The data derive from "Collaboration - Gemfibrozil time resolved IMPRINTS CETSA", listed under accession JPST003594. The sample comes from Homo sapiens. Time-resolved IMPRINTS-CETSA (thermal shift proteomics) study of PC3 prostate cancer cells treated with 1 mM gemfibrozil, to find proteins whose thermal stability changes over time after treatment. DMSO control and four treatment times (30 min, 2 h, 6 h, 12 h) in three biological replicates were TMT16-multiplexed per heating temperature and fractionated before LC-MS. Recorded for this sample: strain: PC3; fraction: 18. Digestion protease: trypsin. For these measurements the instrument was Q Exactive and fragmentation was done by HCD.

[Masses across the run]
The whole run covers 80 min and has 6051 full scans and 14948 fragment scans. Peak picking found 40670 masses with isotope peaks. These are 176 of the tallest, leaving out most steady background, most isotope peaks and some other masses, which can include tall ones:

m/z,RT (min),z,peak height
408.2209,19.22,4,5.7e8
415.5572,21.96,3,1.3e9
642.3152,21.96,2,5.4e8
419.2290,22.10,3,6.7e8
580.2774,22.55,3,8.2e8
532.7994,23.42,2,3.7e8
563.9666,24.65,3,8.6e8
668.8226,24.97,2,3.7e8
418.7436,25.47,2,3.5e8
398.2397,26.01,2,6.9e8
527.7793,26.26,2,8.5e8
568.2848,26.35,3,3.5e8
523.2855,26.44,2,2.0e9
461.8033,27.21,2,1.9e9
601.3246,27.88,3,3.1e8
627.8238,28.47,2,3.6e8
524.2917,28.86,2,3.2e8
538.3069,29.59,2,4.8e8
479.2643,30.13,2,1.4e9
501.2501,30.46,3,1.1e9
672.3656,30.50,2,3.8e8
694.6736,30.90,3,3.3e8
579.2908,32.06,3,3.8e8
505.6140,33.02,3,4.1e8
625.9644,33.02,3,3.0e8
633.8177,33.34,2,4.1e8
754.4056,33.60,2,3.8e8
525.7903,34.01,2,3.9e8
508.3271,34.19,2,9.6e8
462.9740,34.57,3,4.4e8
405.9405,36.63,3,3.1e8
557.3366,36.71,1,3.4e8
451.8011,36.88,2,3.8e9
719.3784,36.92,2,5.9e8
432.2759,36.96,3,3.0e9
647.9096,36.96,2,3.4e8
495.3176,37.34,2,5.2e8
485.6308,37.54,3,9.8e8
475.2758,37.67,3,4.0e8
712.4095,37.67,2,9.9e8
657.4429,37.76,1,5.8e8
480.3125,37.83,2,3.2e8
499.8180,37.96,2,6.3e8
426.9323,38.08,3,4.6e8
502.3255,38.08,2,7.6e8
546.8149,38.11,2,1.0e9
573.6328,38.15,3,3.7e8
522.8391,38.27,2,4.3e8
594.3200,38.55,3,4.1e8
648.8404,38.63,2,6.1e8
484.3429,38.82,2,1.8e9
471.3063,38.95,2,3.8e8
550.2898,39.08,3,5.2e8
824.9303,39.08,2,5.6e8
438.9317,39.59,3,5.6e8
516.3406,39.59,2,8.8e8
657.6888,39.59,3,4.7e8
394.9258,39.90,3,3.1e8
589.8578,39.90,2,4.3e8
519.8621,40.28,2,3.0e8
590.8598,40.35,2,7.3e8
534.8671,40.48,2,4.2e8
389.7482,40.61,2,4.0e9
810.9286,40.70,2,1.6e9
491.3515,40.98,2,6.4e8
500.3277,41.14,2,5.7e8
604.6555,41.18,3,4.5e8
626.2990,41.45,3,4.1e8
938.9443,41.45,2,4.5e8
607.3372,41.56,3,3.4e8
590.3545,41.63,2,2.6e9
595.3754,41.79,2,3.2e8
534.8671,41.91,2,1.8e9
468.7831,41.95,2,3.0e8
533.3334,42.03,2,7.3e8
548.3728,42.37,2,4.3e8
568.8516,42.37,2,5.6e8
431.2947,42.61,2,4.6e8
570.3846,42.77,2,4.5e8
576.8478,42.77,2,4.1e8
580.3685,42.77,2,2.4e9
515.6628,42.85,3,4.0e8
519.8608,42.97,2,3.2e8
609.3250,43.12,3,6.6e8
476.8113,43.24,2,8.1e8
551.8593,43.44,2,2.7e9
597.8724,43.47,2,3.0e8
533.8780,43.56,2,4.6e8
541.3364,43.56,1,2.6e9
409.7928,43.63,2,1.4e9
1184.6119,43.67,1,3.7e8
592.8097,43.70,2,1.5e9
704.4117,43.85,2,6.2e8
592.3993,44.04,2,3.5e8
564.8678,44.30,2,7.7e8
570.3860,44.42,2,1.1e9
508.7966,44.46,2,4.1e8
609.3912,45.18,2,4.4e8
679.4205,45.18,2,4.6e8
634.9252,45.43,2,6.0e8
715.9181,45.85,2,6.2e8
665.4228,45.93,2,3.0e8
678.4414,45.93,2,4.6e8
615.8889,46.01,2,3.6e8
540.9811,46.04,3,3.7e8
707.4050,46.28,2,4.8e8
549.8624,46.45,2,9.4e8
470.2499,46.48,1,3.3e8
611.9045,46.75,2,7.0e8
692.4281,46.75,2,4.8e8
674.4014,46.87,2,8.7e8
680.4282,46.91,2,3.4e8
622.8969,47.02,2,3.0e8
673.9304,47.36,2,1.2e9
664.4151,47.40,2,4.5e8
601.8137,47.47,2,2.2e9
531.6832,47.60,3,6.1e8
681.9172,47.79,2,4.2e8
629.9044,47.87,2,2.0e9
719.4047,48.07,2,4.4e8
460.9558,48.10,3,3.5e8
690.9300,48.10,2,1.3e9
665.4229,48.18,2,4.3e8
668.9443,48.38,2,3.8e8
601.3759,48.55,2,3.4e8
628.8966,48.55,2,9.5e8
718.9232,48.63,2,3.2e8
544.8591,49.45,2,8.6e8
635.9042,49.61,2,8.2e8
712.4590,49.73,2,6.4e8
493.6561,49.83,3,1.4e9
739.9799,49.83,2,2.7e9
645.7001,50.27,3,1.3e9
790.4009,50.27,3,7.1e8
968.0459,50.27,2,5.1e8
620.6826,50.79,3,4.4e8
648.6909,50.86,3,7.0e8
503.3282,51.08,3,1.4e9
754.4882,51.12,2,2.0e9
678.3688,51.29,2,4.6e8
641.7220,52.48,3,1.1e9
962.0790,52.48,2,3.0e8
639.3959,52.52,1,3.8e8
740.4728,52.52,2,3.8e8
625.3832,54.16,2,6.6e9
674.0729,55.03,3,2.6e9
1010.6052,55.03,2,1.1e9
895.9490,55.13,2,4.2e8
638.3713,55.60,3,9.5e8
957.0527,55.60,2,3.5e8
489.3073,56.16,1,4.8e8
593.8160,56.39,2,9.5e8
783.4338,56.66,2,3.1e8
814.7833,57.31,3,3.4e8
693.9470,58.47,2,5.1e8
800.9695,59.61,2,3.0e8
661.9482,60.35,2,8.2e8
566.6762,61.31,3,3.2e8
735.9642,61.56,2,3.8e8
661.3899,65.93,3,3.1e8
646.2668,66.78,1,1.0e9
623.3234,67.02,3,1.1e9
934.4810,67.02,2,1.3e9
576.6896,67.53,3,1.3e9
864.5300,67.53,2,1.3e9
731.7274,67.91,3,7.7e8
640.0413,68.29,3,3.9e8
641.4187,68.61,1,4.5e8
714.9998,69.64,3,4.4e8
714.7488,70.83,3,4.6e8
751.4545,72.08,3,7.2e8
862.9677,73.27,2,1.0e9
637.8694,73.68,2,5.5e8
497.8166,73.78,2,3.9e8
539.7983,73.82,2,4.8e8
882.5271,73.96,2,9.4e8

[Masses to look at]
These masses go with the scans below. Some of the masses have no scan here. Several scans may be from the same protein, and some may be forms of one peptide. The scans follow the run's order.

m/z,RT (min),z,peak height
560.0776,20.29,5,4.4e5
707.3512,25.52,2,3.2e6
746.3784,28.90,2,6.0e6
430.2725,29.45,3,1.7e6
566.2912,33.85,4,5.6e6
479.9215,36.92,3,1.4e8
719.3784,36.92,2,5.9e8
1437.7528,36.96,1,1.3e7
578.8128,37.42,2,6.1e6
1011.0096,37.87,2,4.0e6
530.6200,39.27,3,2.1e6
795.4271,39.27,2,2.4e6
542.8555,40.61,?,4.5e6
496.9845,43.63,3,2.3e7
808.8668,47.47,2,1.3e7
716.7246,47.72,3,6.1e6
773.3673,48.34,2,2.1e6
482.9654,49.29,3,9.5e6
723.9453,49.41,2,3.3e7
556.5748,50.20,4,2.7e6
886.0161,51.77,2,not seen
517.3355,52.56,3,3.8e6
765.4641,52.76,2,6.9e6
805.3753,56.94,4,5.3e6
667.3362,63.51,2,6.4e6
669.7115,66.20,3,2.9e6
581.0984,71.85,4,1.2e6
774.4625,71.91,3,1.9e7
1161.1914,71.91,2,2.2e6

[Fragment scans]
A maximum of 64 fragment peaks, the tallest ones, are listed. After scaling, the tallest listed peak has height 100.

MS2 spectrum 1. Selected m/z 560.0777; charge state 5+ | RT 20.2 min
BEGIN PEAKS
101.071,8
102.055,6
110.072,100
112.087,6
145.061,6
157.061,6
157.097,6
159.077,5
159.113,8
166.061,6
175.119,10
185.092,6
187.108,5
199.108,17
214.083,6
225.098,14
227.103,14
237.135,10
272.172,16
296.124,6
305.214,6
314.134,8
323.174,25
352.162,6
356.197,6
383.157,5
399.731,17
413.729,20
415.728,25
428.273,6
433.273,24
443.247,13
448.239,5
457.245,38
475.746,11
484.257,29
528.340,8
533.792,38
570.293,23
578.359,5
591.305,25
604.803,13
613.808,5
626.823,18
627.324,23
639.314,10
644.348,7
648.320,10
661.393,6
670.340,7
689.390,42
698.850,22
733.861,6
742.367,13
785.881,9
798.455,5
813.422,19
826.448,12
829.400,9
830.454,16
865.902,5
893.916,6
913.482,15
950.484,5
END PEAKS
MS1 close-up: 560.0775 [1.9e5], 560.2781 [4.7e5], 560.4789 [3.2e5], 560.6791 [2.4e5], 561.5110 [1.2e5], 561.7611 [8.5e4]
Identified fragments:
mz,ion
101.071,immonium Q
102.055,immonium E
110.072,immonium H
112.087,immonium R-NH3
145.061,int(SG)
157.097,int(SP-CO)
159.077,int(SA)
159.113,int(SV-CO)
175.119,y1
185.092,int(SP)
187.108,int(SV)
199.108,int(PE-CO)
225.098,int(HS)
227.103,int(PE)
237.135,int(VH)
272.172,y2
296.124,int(SPE-H2O)
305.214,cleaved tag
314.134,int(SPE)
323.174,y8(3+)
352.162,int(DVH)
356.197,y9(3+)
413.729,b4(2+)
415.728,y7(2+)
428.273,y3
433.273,b1
448.239,b5-H2O(2+)
457.245,b5(2+)
475.746,y8-NH3(2+)
484.257,y8(2+)
533.792,y9(2+)
570.293,b7(2+)
591.305,y10(2+)
604.803,b8-H2O(2+)
613.808,b8(2+)
626.823,y11(2+)
627.324,y5-NH3
644.348,y5
648.320,b9-H2O(2+)
661.393,a3
670.340,y12(2+)
689.390,b3
698.850,y13(2+)
742.367,y14(2+)
785.881,y15(2+)
798.455,a4
813.422,y7-NH3
826.448,b4
829.400,y16(2+)
830.454,y7
865.902,b14(2+)
893.916,y17(2+)
913.482,b5
950.484,y8-NH3
Likeliest peptide: (tmtpro)-QQQHSPESSSGSADVHSVSERPR
Confidence in the match: 99%
Next best: none
Source protein: Probable E3 ubiquitin-protein ligase HERC1 (HERC1, Q15751)

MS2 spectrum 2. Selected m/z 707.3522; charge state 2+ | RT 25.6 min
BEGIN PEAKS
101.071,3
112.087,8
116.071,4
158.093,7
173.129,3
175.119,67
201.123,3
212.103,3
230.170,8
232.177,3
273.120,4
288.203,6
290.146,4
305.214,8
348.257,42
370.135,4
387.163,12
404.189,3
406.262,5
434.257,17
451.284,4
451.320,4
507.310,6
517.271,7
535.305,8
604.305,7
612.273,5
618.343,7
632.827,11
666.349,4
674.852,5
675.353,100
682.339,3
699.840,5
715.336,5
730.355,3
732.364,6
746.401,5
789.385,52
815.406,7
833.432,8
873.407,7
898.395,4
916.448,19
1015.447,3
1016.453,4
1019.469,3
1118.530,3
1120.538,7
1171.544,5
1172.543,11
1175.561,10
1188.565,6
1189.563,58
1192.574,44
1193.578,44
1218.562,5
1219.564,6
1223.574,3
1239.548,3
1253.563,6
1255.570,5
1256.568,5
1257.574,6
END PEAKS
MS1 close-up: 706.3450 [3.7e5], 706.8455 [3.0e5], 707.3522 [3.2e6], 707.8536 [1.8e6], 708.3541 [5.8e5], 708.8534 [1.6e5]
Identified fragments:
mz,ion
101.071,immonium Q
112.087,immonium R-NH3
158.093,y1-NH3
175.119,y1
273.120,y2-NH3
290.146,y2
305.214,cleaved tag
387.163,y3-NH3
404.189,y3
406.262,a1
434.257,b1
507.310,a2
517.271,y4
535.305,b2
604.305,y5
618.343,b3-CH4SO
675.353,precursor-CH4SO(2+)
682.339,b3
715.336,y6-NH3
732.364,y6
746.401,b4-CH4SO
815.406,y7-CH4SO
833.432,b5-CH4SO
916.448,y8-CH4SO
Likeliest peptide: (tmtpro)-ETM(ox)QSLNDR
Confidence in the match: 99%
Next best: none
Source protein: Keratin, type I cytoskeletal 18 (KRT18, P05783) (or a close relative)

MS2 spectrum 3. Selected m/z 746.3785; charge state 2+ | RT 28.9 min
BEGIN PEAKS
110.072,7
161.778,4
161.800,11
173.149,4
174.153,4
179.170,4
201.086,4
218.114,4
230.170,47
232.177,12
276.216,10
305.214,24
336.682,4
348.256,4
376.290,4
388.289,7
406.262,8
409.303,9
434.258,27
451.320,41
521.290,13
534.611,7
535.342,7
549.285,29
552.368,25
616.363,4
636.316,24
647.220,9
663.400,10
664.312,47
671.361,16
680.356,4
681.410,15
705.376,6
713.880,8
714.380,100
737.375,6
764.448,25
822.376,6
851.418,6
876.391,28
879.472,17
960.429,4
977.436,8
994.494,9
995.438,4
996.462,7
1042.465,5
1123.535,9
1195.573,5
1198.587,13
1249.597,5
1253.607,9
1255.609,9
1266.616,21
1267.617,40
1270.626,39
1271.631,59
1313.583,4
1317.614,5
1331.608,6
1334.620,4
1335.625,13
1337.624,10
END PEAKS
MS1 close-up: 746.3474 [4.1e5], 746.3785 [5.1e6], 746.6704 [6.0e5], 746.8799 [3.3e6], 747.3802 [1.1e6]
Identified fragments:
mz,ion
305.214,cleaved tag
406.262,a1
434.258,b1
451.320,y1
521.290,a2
535.342,y2-NH3
549.285,b2
552.368,y2
636.316,a3
663.400,y3-H2O
664.312,b3
681.410,y3
714.380,precursor-CH4SO(2+)
737.375,precursor-H2O(2+)
764.448,y4-CH4SO
876.391,b5-CH4SO
879.472,y5-CH4SO
977.436,b6-CH4SO
Likeliest peptide: (tmtpro)-EDDM(ox)ETK(tmtpro)
Confidence in the match: 75%
Next best: none
Source protein: Protein phosphatase methylesterase 1 (PPME1, Q9Y570), if the peptide is right

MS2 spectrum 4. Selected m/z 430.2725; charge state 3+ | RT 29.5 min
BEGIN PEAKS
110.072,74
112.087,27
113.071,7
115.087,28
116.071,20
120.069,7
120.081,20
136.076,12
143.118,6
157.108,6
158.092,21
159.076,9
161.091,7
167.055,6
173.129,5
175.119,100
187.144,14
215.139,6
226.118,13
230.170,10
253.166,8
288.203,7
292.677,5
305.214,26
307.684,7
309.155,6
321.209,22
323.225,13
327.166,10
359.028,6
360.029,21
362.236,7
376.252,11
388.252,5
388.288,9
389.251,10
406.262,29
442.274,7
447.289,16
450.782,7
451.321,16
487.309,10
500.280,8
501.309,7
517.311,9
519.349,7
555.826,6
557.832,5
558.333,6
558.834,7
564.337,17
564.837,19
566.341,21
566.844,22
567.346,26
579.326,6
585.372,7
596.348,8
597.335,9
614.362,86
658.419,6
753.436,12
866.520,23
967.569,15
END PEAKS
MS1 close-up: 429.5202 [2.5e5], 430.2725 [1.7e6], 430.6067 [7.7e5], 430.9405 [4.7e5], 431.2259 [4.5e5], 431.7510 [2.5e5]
Identified fragments:
mz,ion
112.087,immonium R-NH3
157.108,y1-H2O
158.092,y1-NH3
175.119,y1
288.203,y2
305.214,cleaved tag
307.684,y5(2+)
309.155,int(PQT-H2O)
327.166,int(PQT)
389.251,y3
406.262,b1
442.274,y7(2+)
450.782,b5(2+)
500.280,y4-NH3
501.309,b6(2+)
517.311,y4
519.349,b2
596.348,y5-H2O
597.335,y5-NH3
614.362,y5
658.419,b3-NH3
753.436,y6-NH3
866.520,y7-NH3
Likeliest peptide: (tmtpro)-TLRPQTLR
Confidence in the match: 99%
Next best: none
Source protein: Intron Large complex component GCFC2 (GCFC2, P16383)

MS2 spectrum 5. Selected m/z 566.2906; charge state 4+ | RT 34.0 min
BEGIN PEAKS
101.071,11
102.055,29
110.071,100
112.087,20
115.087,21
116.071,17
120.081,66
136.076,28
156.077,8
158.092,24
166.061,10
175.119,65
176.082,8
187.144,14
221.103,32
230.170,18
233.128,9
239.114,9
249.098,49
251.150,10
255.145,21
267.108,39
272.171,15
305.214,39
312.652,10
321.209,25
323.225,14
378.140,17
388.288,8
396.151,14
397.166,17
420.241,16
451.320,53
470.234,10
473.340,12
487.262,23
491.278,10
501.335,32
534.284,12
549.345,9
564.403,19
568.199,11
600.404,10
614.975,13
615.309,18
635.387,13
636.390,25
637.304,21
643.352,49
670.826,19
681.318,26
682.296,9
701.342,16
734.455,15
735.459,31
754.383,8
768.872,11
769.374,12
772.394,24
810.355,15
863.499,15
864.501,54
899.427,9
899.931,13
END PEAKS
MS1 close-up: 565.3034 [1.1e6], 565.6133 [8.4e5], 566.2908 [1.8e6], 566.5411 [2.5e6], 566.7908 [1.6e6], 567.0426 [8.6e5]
Identified fragments: none
Likeliest peptide: no peptide assigned

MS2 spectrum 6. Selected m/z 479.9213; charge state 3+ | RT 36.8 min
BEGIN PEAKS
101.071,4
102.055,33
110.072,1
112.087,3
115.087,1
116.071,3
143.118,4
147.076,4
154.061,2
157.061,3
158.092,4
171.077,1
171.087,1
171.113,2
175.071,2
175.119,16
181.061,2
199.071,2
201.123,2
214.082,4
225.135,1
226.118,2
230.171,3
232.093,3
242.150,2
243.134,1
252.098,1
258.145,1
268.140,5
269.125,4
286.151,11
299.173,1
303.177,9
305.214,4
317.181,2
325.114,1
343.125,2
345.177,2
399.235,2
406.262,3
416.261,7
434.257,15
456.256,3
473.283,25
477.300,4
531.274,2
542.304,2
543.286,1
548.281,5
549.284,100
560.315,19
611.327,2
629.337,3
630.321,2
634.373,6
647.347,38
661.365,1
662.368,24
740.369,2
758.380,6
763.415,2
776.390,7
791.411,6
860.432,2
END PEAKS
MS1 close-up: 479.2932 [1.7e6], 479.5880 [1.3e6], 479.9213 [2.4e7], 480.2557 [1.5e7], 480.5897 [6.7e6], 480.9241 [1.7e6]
Identified fragments:
mz,ion
101.071,immonium Q
102.055,immonium E
112.087,immonium R-NH3
143.118,int(GL-CO)
147.076,int(SS-CO)
157.061,int(SS-H2O)
158.092,y1-NH3
171.113,int(GL)
175.071,int(SS)
175.119,y1
214.082,int(SSG-H2O)
232.093,int(SSG)
242.150,int(LQ)
243.134,int(LE)
258.145,int(SGL)
286.151,y2-NH3
299.173,int(GLQ)
303.177,y2
305.214,cleaved tag
345.177,int(SSGL)
399.235,y3-NH3
406.262,a1
416.261,y3
434.257,b1
456.256,y4-NH3
473.283,y4
531.274,b2-H2O
542.304,y5-H2O
543.286,y5-NH3
549.284,b2
560.315,y5
629.337,y6-H2O
630.321,y6-NH3
634.373,a3
647.347,y6
662.368,b3
758.380,y7-H2O
763.415,a4
776.390,y7
791.411,b4
860.432,b5-H2O
Likeliest peptide: (tmtpro)-EDLESSGLQR
Confidence in the match: 99%
Next best: none
Source protein: Jupiter microtubule associated homolog 1 (JPT1, Q9UK76)

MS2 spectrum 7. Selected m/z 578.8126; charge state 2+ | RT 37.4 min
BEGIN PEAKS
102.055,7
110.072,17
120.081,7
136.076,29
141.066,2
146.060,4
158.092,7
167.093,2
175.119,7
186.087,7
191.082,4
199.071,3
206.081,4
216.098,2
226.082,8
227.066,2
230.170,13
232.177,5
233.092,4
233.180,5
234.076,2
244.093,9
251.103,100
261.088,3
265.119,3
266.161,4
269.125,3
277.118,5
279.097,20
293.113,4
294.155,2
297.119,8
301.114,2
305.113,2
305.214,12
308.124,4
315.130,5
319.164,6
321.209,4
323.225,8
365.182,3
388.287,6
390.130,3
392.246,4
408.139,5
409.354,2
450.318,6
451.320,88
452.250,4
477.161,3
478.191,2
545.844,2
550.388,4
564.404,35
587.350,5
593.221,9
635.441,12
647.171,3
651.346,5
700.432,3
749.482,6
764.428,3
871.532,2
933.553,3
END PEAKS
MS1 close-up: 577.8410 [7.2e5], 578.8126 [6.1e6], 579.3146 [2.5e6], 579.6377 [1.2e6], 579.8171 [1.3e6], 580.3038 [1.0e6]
Identified fragments:
mz,ion
102.055,immonium E
136.076,immonium Y
158.092,int(NA-CO)
186.087,int(NA)
216.098,int(EN-CO)
226.082,int(EN-H2O)
244.093,int(EN)
251.103,a2
261.088,b2-H2O
265.119,int(YE-CO)
279.097,b2
293.113,int(YE)
297.119,int(ENA-H2O)
305.214,cleaved tag
315.130,int(ENA)
390.130,b3-H2O
408.139,b3
451.320,y1
478.191,int(YENA)
564.404,y2
593.221,b5
635.441,y3
749.482,y4
Likeliest peptide: DYENAIK(tmtpro)
Confidence in the match: 95%
Next best: none
Source protein: Serine/threonine-protein phosphatase 5 (PPP5C, P53041)

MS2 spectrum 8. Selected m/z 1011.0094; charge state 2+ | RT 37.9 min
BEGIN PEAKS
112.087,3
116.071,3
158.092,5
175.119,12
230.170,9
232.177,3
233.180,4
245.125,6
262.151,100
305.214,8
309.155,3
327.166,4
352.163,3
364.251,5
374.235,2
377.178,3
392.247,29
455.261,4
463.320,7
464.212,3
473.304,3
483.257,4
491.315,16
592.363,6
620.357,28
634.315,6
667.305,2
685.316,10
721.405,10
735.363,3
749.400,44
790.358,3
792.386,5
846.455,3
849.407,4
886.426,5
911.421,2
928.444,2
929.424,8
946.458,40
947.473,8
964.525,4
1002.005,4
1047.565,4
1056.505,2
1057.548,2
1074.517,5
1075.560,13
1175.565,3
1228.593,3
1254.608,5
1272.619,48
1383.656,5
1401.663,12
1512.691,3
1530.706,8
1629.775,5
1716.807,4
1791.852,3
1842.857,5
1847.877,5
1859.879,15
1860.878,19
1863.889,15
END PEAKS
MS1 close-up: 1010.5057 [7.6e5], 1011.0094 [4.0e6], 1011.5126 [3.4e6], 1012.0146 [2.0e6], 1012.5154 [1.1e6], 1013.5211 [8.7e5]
Identified fragments:
mz,ion
112.087,immonium R-NH3
158.092,y1-NH3
175.119,y1
245.125,y2-NH3
262.151,y2
305.214,cleaved tag
309.155,int(PTQ-H2O)
327.166,int(PTQ)
364.251,a1
377.178,y3
392.247,b1
463.320,a2
464.212,y4
473.304,b2-H2O
483.257,int(PGGTGL)
491.315,b2
592.363,a3
620.357,b3
634.315,y6
721.405,a4
735.363,y7
749.400,b4
792.386,y8
846.455,b5
849.407,y9
928.444,y10-H2O
946.458,y10
1002.005,precursor-H2O(2+)
1047.565,a7
1056.505,y11-H2O
1057.548,b7-H2O
1074.517,y11
1075.560,b7
1175.565,y12
1254.608,y13-H2O
1272.619,y13
1383.656,y14-H2O
1401.663,y14
1512.691,y15-H2O
1530.706,y15
1629.775,y16
Likeliest peptide: (tmtpro)-SVEEPTQPGGTGLSDSR
Confidence in the match: 99%
Next best: none
Source protein: Kinesin light chain 2 (KLC2, Q9H0B6)

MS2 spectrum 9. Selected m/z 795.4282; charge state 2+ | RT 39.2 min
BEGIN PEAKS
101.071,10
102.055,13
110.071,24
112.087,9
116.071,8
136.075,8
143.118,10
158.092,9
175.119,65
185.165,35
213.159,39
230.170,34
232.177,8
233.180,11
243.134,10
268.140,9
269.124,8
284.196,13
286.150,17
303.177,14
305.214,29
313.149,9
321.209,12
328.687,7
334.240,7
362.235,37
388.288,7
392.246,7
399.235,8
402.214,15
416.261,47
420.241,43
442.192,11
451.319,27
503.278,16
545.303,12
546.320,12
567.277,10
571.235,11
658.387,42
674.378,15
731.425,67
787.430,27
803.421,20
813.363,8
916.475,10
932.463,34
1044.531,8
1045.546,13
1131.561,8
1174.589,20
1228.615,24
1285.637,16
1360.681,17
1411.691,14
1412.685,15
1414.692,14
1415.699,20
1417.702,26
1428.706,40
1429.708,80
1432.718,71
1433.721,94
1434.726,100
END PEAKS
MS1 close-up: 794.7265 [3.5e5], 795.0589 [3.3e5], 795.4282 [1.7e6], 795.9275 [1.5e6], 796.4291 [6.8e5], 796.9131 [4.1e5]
Identified fragments:
mz,ion
101.071,immonium Q
102.055,immonium E
112.087,immonium R-NH3
158.092,y1-NH3
175.119,y1
286.150,y2-NH3
303.177,y2
305.214,cleaved tag
313.149,int(PSQ)
334.240,a1
362.235,b1
399.235,y3-NH3
416.261,y3
442.192,int(PSQE)
545.303,y4
546.320,b3
571.235,int(PSQEE)
658.387,y5
674.378,b4
787.430,y6
803.421,b5
916.475,y7
932.463,b6
1044.531,y8
1045.546,b7
1131.561,y9
1174.589,b8
1228.615,y10
Likeliest peptide: (tmtpro)-GPSQEELEIQR
Confidence in the match: 99%
Next best: none
Source protein: Protein enabled homolog (ENAH, Q8N8S7)

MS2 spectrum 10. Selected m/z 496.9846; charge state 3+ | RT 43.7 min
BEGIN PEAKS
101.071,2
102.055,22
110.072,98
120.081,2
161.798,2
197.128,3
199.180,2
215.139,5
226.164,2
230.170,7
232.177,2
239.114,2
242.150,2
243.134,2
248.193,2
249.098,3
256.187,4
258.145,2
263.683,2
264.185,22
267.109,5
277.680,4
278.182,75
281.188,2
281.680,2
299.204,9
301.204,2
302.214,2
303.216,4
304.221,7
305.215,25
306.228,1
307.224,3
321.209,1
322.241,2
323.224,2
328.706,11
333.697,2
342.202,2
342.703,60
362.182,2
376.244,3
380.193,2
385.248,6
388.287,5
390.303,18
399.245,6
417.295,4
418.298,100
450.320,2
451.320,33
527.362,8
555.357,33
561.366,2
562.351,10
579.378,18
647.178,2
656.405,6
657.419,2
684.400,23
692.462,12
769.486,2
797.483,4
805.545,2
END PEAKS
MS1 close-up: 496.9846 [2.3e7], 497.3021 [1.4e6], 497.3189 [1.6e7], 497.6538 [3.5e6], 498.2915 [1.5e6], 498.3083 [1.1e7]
Identified fragments:
mz,ion
101.071,immonium Q
102.055,immonium E
110.072,immonium H
215.139,int(EI-CO)
226.164,y1(2+)
239.114,int(HE-CO)
242.150,int(LQ)
243.134,int(EI)
249.098,int(HE-H2O)
267.109,int(HE)
278.182,b2(2+)
281.680,y2-NH3(2+)
305.215,cleaved tag
333.697,b3-H2O(2+)
342.703,b3(2+)
362.182,int(HEI-H2O)
380.193,int(HEI)
390.303,a1
399.245,b4(2+)
418.298,b1
451.320,y1
527.362,a2
555.357,b2
561.366,y2-H2O
562.351,y2-NH3
579.378,y2
656.405,a3
684.400,b3
692.462,y3
769.486,a4
797.483,b4
805.545,y4
Likeliest peptide: (tmtpro)-LHEILQK(tmtpro)
Confidence in the match: 99%
Next best: none
Source protein: Inositol hexakisphosphate and diphosphoinositol-pentakisphosphate kinase 2 (PPIP5K2, O43314)

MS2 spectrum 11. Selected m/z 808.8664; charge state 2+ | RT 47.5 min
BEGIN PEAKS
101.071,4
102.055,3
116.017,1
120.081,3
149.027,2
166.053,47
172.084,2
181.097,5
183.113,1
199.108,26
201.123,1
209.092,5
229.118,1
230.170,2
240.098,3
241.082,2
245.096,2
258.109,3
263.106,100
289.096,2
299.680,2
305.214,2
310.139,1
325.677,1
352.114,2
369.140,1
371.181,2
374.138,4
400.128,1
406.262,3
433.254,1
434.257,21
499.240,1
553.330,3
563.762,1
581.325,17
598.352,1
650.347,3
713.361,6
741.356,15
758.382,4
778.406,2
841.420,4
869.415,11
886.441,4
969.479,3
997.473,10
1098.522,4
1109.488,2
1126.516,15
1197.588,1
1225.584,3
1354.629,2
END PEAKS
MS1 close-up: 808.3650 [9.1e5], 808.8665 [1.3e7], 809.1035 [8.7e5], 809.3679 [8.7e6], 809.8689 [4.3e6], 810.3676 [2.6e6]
Identified fragments:
mz,ion
101.071,immonium Q
102.055,immonium E
120.081,immonium F
166.053,y1
199.108,y2-CH4SO
201.123,int(EV-CO)
229.118,int(EV)
240.098,int(QE-H2O)
245.096,y2-H2O
258.109,int(QE)
263.106,y2
289.096,int(C(cam)Q)
305.214,cleaved tag
374.138,y3-H2O
406.262,a1
434.257,b1
553.330,a2
581.325,b2
713.361,a3
741.356,b3
841.420,a4
869.415,b4
969.479,a5
997.473,b5
1098.522,a6
1109.488,b6-NH3
1126.516,b6
1197.588,a7
1225.584,b7
1354.629,b8
Likeliest peptide: (tmtpro)-EFC(cam)QQEVEPM(ox)
Confidence in the match: 99%
Next best: none
Source protein: Ubiquitin thioesterase OTUB1 (OTUB1, Q96FW1)

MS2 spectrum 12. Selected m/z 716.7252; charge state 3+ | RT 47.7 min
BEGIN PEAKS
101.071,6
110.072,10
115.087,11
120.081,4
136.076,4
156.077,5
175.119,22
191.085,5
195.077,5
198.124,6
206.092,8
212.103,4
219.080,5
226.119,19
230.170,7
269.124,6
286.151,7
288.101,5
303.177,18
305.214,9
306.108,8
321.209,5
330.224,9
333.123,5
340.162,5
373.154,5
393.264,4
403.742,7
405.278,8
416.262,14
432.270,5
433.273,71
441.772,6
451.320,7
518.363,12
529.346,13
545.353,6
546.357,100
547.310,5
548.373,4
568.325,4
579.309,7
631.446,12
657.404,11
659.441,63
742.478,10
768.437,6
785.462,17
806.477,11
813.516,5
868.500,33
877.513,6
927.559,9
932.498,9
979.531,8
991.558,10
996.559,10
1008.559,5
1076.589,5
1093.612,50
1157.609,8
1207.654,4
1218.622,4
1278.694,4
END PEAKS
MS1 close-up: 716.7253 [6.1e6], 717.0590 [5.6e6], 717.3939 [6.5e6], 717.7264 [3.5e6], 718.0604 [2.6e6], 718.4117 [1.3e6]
Identified fragments:
mz,ion
101.071,immonium Q
175.119,y1
191.085,int(M(ox)A-CO)
198.124,int(PQ-CO)
212.103,int(NP)
219.080,int(M(ox)A)
226.119,int(PQ)
286.151,y2-NH3
303.177,y2
305.214,cleaved tag
333.123,int(M(ox)AN)
340.162,int(NPQ)
373.154,int(PQM(ox))
405.278,a1
416.262,y3
433.273,b1
518.363,a2
529.346,y4
546.357,b2
547.310,y9-CH4SO(2+)
579.309,y9(2+)
631.446,a3
657.404,y5
659.441,b3
742.478,b4-CH4SO
768.437,y6-NH3
785.462,y6
806.477,b4
813.516,b5-CH4SO
868.500,y7-CH4SO
877.513,b5
927.559,b6-CH4SO
932.498,y7
991.558,b6
996.559,y8-CH4SO
1093.612,y9-CH4SO
1157.609,y9
1207.654,y10-CH4SO
1278.694,y11-CH4SO
Likeliest peptide: (tmtpro)-QLIM(ox)ANPQM(ox)QQLIQR
Confidence in the match: 99%
Next best: none
Source protein: Ubiquilin-1 (UBQLN1, Q9UMX0) (or a close relative)

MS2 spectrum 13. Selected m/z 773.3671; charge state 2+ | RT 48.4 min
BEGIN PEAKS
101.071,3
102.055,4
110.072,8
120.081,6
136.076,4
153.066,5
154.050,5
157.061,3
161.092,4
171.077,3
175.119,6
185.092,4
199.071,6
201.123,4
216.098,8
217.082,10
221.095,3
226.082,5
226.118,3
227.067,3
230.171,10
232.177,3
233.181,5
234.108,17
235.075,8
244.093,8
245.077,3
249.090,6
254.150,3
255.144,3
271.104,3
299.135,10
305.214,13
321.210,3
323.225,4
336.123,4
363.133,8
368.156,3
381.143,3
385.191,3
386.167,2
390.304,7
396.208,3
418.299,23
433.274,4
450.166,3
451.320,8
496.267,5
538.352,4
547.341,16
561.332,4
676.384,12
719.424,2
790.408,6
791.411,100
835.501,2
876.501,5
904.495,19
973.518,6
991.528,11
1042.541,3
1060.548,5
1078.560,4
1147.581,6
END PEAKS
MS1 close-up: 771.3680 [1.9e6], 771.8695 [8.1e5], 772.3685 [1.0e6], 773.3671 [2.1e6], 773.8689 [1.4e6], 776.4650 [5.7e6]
Identified fragments:
mz,ion
102.055,immonium E
201.123,int(IS)
216.098,y2-H2O
217.082,y2-NH3
221.095,int(M(ox)T-CO)
227.067,int(ED-H2O)
234.108,y2
235.075,int(SM(ox))
245.077,int(ED)
249.090,int(M(ox)T)
305.214,cleaved tag
336.123,int(SM(ox)T)
363.133,y3-H2O
381.143,y3
390.304,a1
418.299,b1
450.166,y4-H2O
547.341,b2
676.384,b3
791.411,b4
876.501,a5
904.495,b5
973.518,b6-H2O
991.528,b6
1060.548,b7-H2O
1078.560,b7
1147.581,b8-H2O
Likeliest peptide: (tmtpro)-LEEDISSSM(ox)TN
Confidence in the match: 99%
Next best: none
Source protein: Poly(rC)-binding protein 2 (PCBP2, Q15366)

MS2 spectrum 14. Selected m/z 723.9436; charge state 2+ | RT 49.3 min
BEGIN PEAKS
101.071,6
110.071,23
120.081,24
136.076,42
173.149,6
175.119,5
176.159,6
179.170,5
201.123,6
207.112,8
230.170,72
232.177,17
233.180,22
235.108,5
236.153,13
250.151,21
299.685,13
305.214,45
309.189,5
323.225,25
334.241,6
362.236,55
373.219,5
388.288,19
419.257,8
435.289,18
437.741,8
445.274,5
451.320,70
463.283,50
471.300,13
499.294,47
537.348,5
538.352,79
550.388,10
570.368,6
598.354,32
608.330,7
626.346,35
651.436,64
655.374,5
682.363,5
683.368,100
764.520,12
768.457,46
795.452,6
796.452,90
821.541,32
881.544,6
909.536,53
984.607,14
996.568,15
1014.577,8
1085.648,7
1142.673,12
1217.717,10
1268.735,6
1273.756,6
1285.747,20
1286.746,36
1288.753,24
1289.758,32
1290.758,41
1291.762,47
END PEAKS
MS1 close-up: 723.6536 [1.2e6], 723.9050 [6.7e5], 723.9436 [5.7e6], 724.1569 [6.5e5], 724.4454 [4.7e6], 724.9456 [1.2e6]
Identified fragments:
mz,ion
136.076,immonium Y
201.123,int(LS)
305.214,cleaved tag
334.241,a1
362.236,b1
435.289,a2
445.274,b2-H2O
451.320,y1
463.283,b2
538.352,y2
598.354,a3
608.330,b3-H2O
626.346,b3
651.436,y3
655.374,a4
683.368,b4
764.520,y4
768.457,a5
796.452,b5
821.541,y5
881.544,a6
909.536,b6
984.607,y6
996.568,b7
1085.648,y7
Likeliest peptide: (tmtpro)-GTYGILSK(tmtpro)
Confidence in the match: 99%
Next best: none
Source protein: Golgin subfamily A member 3 (GOLGA3, Q08378)

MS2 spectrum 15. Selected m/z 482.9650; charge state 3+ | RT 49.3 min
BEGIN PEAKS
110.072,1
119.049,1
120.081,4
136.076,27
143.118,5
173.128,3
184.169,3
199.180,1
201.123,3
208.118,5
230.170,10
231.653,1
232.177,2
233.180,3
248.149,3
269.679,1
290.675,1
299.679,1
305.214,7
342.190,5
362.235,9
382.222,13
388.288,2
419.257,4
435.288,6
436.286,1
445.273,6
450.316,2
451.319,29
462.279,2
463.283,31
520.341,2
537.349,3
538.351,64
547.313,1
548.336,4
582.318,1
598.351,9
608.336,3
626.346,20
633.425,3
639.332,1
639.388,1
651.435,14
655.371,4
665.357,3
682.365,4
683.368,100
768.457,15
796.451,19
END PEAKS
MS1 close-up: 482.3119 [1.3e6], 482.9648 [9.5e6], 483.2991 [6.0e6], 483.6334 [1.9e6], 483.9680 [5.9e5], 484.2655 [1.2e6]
The same neutral mass as scan 14, in a different charge state and at about the same time. Recurring here: that scan's b1, b2, b3, b4, b5, y1, y2 and y3.
Identified fragments:
mz,ion
136.076,immonium Y
173.128,int(LS-CO)
201.123,int(LS)
269.679,y2(2+)
305.214,cleaved tag
362.235,b1
435.288,a2
445.273,b2-H2O
451.319,y1
463.283,b2
520.341,y2-H2O
538.351,y2
598.351,a3
608.336,b3-H2O
626.346,b3
633.425,y3-H2O
651.435,y3
655.371,a4
665.357,b4-H2O
683.368,b4
768.457,a5
796.451,b5
Likeliest peptide: (tmtpro)-GTYGILSK(tmtpro)
Confidence in the match: 99%
Next best: none
Source protein: Golgin subfamily A member 3 (GOLGA3, Q08378)

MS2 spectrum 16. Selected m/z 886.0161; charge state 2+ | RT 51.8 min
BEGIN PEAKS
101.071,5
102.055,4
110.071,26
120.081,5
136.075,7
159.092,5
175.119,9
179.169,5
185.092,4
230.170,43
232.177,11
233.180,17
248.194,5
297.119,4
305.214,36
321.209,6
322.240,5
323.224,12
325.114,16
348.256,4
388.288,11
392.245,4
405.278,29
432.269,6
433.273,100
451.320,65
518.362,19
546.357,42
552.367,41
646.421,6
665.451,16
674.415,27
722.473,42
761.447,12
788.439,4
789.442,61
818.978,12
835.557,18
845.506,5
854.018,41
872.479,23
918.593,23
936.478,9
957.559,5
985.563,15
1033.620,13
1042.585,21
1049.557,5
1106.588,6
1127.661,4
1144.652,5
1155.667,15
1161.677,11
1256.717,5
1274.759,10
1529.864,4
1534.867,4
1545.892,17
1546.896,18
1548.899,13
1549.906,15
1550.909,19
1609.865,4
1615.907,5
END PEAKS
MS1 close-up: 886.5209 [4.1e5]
Identified fragments:
mz,ion
101.071,immonium Q
305.214,cleaved tag
405.278,a1
433.273,b1
451.320,y1
518.362,a2
546.357,b2
552.367,y2
646.421,a3
665.451,y3
674.415,b3
722.473,y4
761.447,a4
789.442,b4
835.557,y5
854.018,precursor-CH4SO(2+)
872.479,b5-CH4SO
918.593,y6-CH4SO
936.478,b5
985.563,b6-CH4SO
1033.620,y7-CH4SO
1042.585,b7-CH4SO
1049.557,b6
1106.588,b7
1155.667,b8-CH4SO
1161.677,y8-CH4SO
1256.717,b9-CH4SO
1274.759,y9-CH4SO
Likeliest peptide: (tmtpro)-QIQDM(ox)LGLTK(tmtpro)
Confidence in the match: 99%
Next best: none
Source protein: Protein transport protein Sec23B (SEC23B, Q15437)

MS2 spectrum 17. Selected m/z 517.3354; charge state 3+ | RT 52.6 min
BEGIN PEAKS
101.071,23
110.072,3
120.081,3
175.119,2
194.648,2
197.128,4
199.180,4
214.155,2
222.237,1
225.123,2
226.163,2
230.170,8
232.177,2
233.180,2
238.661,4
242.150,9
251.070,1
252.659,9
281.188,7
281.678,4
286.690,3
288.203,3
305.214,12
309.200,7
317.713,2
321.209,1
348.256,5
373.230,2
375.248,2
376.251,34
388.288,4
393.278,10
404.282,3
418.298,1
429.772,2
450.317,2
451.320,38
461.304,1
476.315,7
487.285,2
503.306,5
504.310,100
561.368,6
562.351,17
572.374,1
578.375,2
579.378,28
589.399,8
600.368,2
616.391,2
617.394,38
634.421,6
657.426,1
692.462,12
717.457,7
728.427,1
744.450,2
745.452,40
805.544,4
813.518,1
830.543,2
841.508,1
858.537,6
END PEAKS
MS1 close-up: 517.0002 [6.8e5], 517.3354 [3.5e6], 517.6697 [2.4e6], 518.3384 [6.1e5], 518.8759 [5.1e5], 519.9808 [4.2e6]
Identified fragments:
mz,ion
101.071,immonium Q
214.155,int(QL-CO)
226.163,y1(2+)
242.150,int(QL)
281.678,y2-NH3(2+)
305.214,cleaved tag
348.256,a1
376.251,b1
451.320,y1
476.315,a2
487.285,b2-NH3
504.310,b2
561.368,y2-H2O
562.351,y2-NH3
579.378,y2
589.399,a3
600.368,b3-NH3
617.394,b3
692.462,y3
717.457,a4
728.427,b4-NH3
745.452,b4
805.544,y4
830.543,a5
841.508,b5-NH3
858.537,b5
Likeliest peptide: (tmtpro)-AQLQLLQK(tmtpro)
Confidence in the match: 99%
Next best: none
Source protein: Golgin subfamily A member 3 (GOLGA3, Q08378)

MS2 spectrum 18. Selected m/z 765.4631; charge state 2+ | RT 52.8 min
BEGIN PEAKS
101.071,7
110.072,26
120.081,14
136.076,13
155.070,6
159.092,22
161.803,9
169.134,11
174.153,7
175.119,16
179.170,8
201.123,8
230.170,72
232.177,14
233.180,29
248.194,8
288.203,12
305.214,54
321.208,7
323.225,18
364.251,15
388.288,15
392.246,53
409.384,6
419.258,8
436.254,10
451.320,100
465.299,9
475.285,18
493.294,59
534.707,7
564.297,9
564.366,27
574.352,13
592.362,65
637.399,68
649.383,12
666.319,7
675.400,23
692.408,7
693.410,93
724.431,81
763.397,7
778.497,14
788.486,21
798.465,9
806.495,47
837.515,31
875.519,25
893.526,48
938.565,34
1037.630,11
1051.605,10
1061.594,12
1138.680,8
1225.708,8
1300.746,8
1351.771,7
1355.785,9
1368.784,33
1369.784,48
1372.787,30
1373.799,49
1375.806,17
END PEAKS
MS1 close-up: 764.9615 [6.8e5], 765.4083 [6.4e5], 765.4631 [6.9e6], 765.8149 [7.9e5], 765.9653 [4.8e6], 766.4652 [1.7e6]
Identified fragments:
mz,ion
159.092,immonium W
201.123,int(TV)
305.214,cleaved tag
364.251,a1
392.246,b1
419.258,y4(2+)
451.320,y1
465.299,a2
475.285,b2-H2O
493.294,b2
564.366,a3
574.352,b3-H2O
592.362,b3
637.399,y2
675.400,b4-H2O
693.410,b4
724.431,y3
778.497,a5
788.486,b5-H2O
806.495,b5
837.515,y4
875.519,b6-H2O
893.526,b6
938.565,y5
1037.630,y6
1061.594,b7-H2O
1138.680,y7
Likeliest peptide: (tmtpro)-STVTLSWK(tmtpro)
Confidence in the match: 99%
Next best: none
Source protein: Apoptosis inhibitor 5 (API5, Q9BZZ5)

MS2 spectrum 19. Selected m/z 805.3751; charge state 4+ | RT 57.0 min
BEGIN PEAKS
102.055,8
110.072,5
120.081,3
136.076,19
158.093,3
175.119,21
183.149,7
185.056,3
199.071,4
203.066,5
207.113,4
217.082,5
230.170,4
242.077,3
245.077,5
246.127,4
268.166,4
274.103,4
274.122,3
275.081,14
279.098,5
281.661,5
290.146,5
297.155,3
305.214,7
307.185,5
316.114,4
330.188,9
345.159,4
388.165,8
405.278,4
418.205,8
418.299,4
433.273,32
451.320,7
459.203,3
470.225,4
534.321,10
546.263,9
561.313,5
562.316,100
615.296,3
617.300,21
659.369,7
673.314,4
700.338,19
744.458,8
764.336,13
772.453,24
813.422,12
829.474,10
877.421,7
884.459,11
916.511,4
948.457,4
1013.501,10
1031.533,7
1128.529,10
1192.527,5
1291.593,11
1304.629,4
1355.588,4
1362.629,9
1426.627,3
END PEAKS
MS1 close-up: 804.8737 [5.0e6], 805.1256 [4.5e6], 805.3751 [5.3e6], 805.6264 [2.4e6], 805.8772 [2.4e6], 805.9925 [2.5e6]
Identified fragments:
mz,ion
102.055,immonium E
136.076,immonium Y
158.093,y1-NH3
175.119,y1
185.056,int(SD-H2O)
199.071,int(SE-H2O)
203.066,int(SD)
217.082,int(SE)
245.077,int(DE)
246.127,int(C(cam)L-CO)
268.166,int(PLG)
274.103,int(SEG)
274.122,int(C(cam)L)
275.081,int(NC(cam))
279.098,int(YD)
290.146,y2
305.214,cleaved tag
316.114,int(DEA)
345.159,int(C(cam)LA)
388.165,int(NC(cam)L)
405.278,a1
418.205,y3
433.273,b1
459.203,int(NC(cam)LA)
470.225,int(PLGSD)
534.321,a2
546.263,y4
562.316,b2
617.300,y5
659.369,b3
700.338,y6-CH4SO
744.458,a4
764.336,y6
772.453,b4
813.422,y7-CH4SO
829.474,b5
877.421,y7
884.459,y8-CH4SO
916.511,b6
948.457,y8
1013.501,y9-CH4SO
1031.533,b7
1128.529,y10-CH4SO
1192.527,y10
1291.593,y11-CH4SO
1304.629,b10
1355.588,y11
1362.629,y12-CH4SO
1426.627,y12
Likeliest peptide: (tmtpro)-QEPLGSDSEGVNC(cam)LAYDEAIM(ox)AQQDR as its M+2 isotope
Confidence in the match: 98%
Next best: none
Source protein: Ubiquitin thioesterase OTUB1 (OTUB1, Q96FW1)

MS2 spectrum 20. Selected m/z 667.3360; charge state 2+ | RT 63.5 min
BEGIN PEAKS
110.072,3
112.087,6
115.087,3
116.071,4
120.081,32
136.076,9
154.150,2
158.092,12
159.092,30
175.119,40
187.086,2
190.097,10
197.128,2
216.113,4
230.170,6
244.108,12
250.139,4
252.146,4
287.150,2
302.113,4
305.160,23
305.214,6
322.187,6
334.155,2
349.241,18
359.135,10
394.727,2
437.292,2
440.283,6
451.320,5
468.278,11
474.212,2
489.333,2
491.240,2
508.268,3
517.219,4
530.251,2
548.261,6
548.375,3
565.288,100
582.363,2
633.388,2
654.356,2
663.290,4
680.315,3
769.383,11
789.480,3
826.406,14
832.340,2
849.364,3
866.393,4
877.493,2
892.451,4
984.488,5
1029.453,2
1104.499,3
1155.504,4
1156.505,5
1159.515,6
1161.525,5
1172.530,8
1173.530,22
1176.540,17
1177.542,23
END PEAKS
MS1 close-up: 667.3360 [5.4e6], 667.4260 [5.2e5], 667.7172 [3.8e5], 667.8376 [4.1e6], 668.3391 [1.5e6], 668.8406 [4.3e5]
Identified fragments:
mz,ion
112.087,immonium R-NH3
120.081,immonium F
136.076,immonium Y
158.092,y1-NH3
159.092,immonium W
175.119,y1
216.113,int(GW-CO)
244.108,int(GW)
302.113,int(WD)
305.160,y2-NH3
305.214,cleaved tag
322.187,y2
334.155,int(WF)
359.135,int(WDG)
440.283,a1
468.278,b1
491.240,y3-NH3
508.268,y3
548.261,y4-NH3
565.288,y4
654.356,b2
663.290,y5-NH3
680.315,y5
769.383,b3
826.406,b4
849.364,y6-NH3
866.393,y6
Likeliest peptide: (tmtpro)-YWDGWFR
Confidence in the match: 99%
Next best: none
Source protein: Protein phosphatase methylesterase 1 (PPME1, Q9Y570)

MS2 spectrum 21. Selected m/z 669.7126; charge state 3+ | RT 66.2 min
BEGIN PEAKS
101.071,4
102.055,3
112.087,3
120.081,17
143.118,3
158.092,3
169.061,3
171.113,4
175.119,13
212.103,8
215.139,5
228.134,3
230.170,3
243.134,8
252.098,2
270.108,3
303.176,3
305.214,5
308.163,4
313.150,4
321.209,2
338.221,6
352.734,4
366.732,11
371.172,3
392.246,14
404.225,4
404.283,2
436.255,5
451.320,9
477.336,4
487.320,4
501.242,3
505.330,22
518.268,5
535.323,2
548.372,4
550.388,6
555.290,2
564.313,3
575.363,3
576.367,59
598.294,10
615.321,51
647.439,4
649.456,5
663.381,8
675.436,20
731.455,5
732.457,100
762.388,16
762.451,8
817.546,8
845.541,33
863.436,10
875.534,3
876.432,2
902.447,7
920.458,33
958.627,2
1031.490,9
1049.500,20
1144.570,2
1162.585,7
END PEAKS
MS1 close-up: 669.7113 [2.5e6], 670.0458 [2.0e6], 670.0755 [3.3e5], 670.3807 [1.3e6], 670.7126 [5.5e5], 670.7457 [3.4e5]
Identified fragments:
mz,ion
102.055,immonium E
112.087,immonium R-NH3
120.081,immonium F
143.118,int(AV-CO)
158.092,y1-NH3
171.113,int(AV)
175.119,y1
212.103,int(PN)
215.139,int(LE-CO)
228.134,int(AVG)
243.134,int(LE)
303.176,y3
305.214,cleaved tag
308.163,y6(2+)
313.150,int(PNT)
392.246,b1
404.225,y4
477.336,a2
487.320,b2-H2O
501.242,y5-NH3
505.330,b2
518.268,y5
548.372,a3
576.367,b3
598.294,y6-NH3
615.321,y6
647.439,a4
675.436,b4
732.457,b5
762.388,y7
817.546,a6
845.541,b6
863.436,y8
902.447,y9-H2O
920.458,y9
958.627,b7
1031.490,y10-H2O
1049.500,y10
1144.570,y11-H2O
1162.585,y11
Likeliest peptide: (tmtpro)-SIAVGLLEGTFPNTGAR
Confidence in the match: 99%
Next best: none
Source protein: Protein transport protein Sec23B (SEC23B, Q15437)

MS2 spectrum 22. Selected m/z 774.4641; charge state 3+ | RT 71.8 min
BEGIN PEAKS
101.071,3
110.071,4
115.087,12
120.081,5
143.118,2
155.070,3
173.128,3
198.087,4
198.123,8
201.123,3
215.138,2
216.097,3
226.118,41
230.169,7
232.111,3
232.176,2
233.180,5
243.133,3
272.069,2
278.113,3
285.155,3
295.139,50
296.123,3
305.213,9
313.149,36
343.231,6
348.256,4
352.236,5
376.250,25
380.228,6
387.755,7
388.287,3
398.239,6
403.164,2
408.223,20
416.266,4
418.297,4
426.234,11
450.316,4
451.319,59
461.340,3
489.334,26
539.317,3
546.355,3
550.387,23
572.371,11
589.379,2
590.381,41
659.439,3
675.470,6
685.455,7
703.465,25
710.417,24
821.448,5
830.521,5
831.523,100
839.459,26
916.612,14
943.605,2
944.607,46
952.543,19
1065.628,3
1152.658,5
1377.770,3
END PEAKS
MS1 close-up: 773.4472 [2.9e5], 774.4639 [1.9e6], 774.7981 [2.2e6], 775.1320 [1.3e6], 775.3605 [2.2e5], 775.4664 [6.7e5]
Identified fragments:
mz,ion
101.071,immonium Q
173.128,int(SI-CO)
198.087,int(QS-H2O)
198.123,int(PQ-CO)
201.123,int(SI)
215.138,int(IT)
216.097,int(QS)
226.118,int(PQ)
243.133,int(IE)
295.139,int(PQS-H2O)
305.213,cleaved tag
313.149,int(PQS)
348.256,a1
376.250,b1
403.164,int(IEC(cam))
426.234,int(IPQS)
451.319,y1
461.340,a2
489.334,b2
539.317,int(PQSII)
550.387,y2
572.371,b3-H2O
590.381,b3
675.470,a4
685.455,b4-H2O
703.465,b4
710.417,y3
821.448,y4-H2O
831.523,b6
839.459,y4
916.612,a7
944.607,b7
952.543,y5
1065.628,y6
1152.658,y7
1377.770,y9
Likeliest peptide: (tmtpro)-AITIAGIPQSIIEC(cam)VK(tmtpro)
Confidence in the match: 99%
Next best: none
Source protein: Poly(rC)-binding protein 2 (PCBP2, Q15366)

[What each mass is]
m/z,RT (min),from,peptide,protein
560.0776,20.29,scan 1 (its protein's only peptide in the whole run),(tmtpro)-QQQHSPESSSGSADVHSVSERPR,HERC1 (rests on one peptide)
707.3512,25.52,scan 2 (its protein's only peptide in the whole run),(tmtpro)-ETM(ox)QSLNDR,KRT18 (or a close relative) (rests on one peptide)
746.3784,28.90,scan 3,(tmtpro)-EDDM(ox)ETK(tmtpro) (uncertain),"PPME1, if the peptide is right"
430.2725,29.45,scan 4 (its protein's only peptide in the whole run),(tmtpro)-TLRPQTLR,GCFC2 (rests on one peptide)
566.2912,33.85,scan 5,unknown,-
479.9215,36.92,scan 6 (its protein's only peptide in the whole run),(tmtpro)-EDLESSGLQR,JPT1 (rests on one peptide)
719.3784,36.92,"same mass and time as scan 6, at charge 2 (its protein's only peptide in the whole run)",(tmtpro)-EDLESSGLQR,JPT1 (rests on one peptide)
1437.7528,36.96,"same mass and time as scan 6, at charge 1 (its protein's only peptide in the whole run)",(tmtpro)-EDLESSGLQR,JPT1 (rests on one peptide)
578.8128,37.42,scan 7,DYENAIK(tmtpro),PPP5C
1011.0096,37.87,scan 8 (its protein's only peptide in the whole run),(tmtpro)-SVEEPTQPGGTGLSDSR,KLC2 (rests on one peptide)
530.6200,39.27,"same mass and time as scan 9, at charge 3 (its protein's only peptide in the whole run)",(tmtpro)-GPSQEELEIQR,ENAH (rests on one peptide)
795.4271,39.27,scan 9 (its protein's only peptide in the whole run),(tmtpro)-GPSQEELEIQR,ENAH (rests on one peptide)
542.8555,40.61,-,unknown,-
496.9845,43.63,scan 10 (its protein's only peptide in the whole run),(tmtpro)-LHEILQK(tmtpro),PPIP5K2 (rests on one peptide)
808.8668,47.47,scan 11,(tmtpro)-EFC(cam)QQEVEPM(ox),OTUB1
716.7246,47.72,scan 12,(tmtpro)-QLIM(ox)ANPQM(ox)QQLIQR,UBQLN1 (or a close relative)
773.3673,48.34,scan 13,(tmtpro)-LEEDISSSM(ox)TN,PCBP2
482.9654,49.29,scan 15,(tmtpro)-GTYGILSK(tmtpro),GOLGA3
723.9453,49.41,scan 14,(tmtpro)-GTYGILSK(tmtpro),GOLGA3
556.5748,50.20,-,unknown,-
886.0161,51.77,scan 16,(tmtpro)-QIQDM(ox)LGLTK(tmtpro),SEC23B
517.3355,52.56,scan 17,(tmtpro)-AQLQLLQK(tmtpro),GOLGA3
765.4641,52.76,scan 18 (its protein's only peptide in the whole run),(tmtpro)-STVTLSWK(tmtpro),API5 (rests on one peptide)
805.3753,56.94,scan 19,(tmtpro)-QEPLGSDSEGVNC(cam)LAYDEAIM(ox)AQQDR as its M+2 isotope,OTUB1
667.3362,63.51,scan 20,(tmtpro)-YWDGWFR,PPME1
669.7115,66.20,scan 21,(tmtpro)-SIAVGLLEGTFPNTGAR,SEC23B
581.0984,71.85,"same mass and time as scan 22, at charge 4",(tmtpro)-AITIAGIPQSIIEC(cam)VK(tmtpro),PCBP2
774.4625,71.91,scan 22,(tmtpro)-AITIAGIPQSIIEC(cam)VK(tmtpro),PCBP2
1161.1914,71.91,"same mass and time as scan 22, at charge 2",(tmtpro)-AITIAGIPQSIIEC(cam)VK(tmtpro),PCBP2

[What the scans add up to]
- Scans 11 and 19: 2 peptides of Ubiquitin thioesterase OTUB1 (OTUB1, Q96FW1). These scans cover residues 11-36 and 202-211 of its 271 residues.
- Scans 13 and 22: 2 peptides of Poly(rC)-binding protein 2 (PCBP2, Q15366). These scans cover residues 79-89 and 145-160 of its 365 residues.
- Scans 14, 15 and 17: 2 peptides of Golgin subfamily A member 3 (GOLGA3, Q08378). These scans cover residues 327-334 and 1263-1270 of its 1498 residues.
- Scans 16 and 21: 2 peptides of Protein transport protein Sec23B (SEC23B, Q15437). These scans cover residues 199-208 and 271-287 of its 767 residues.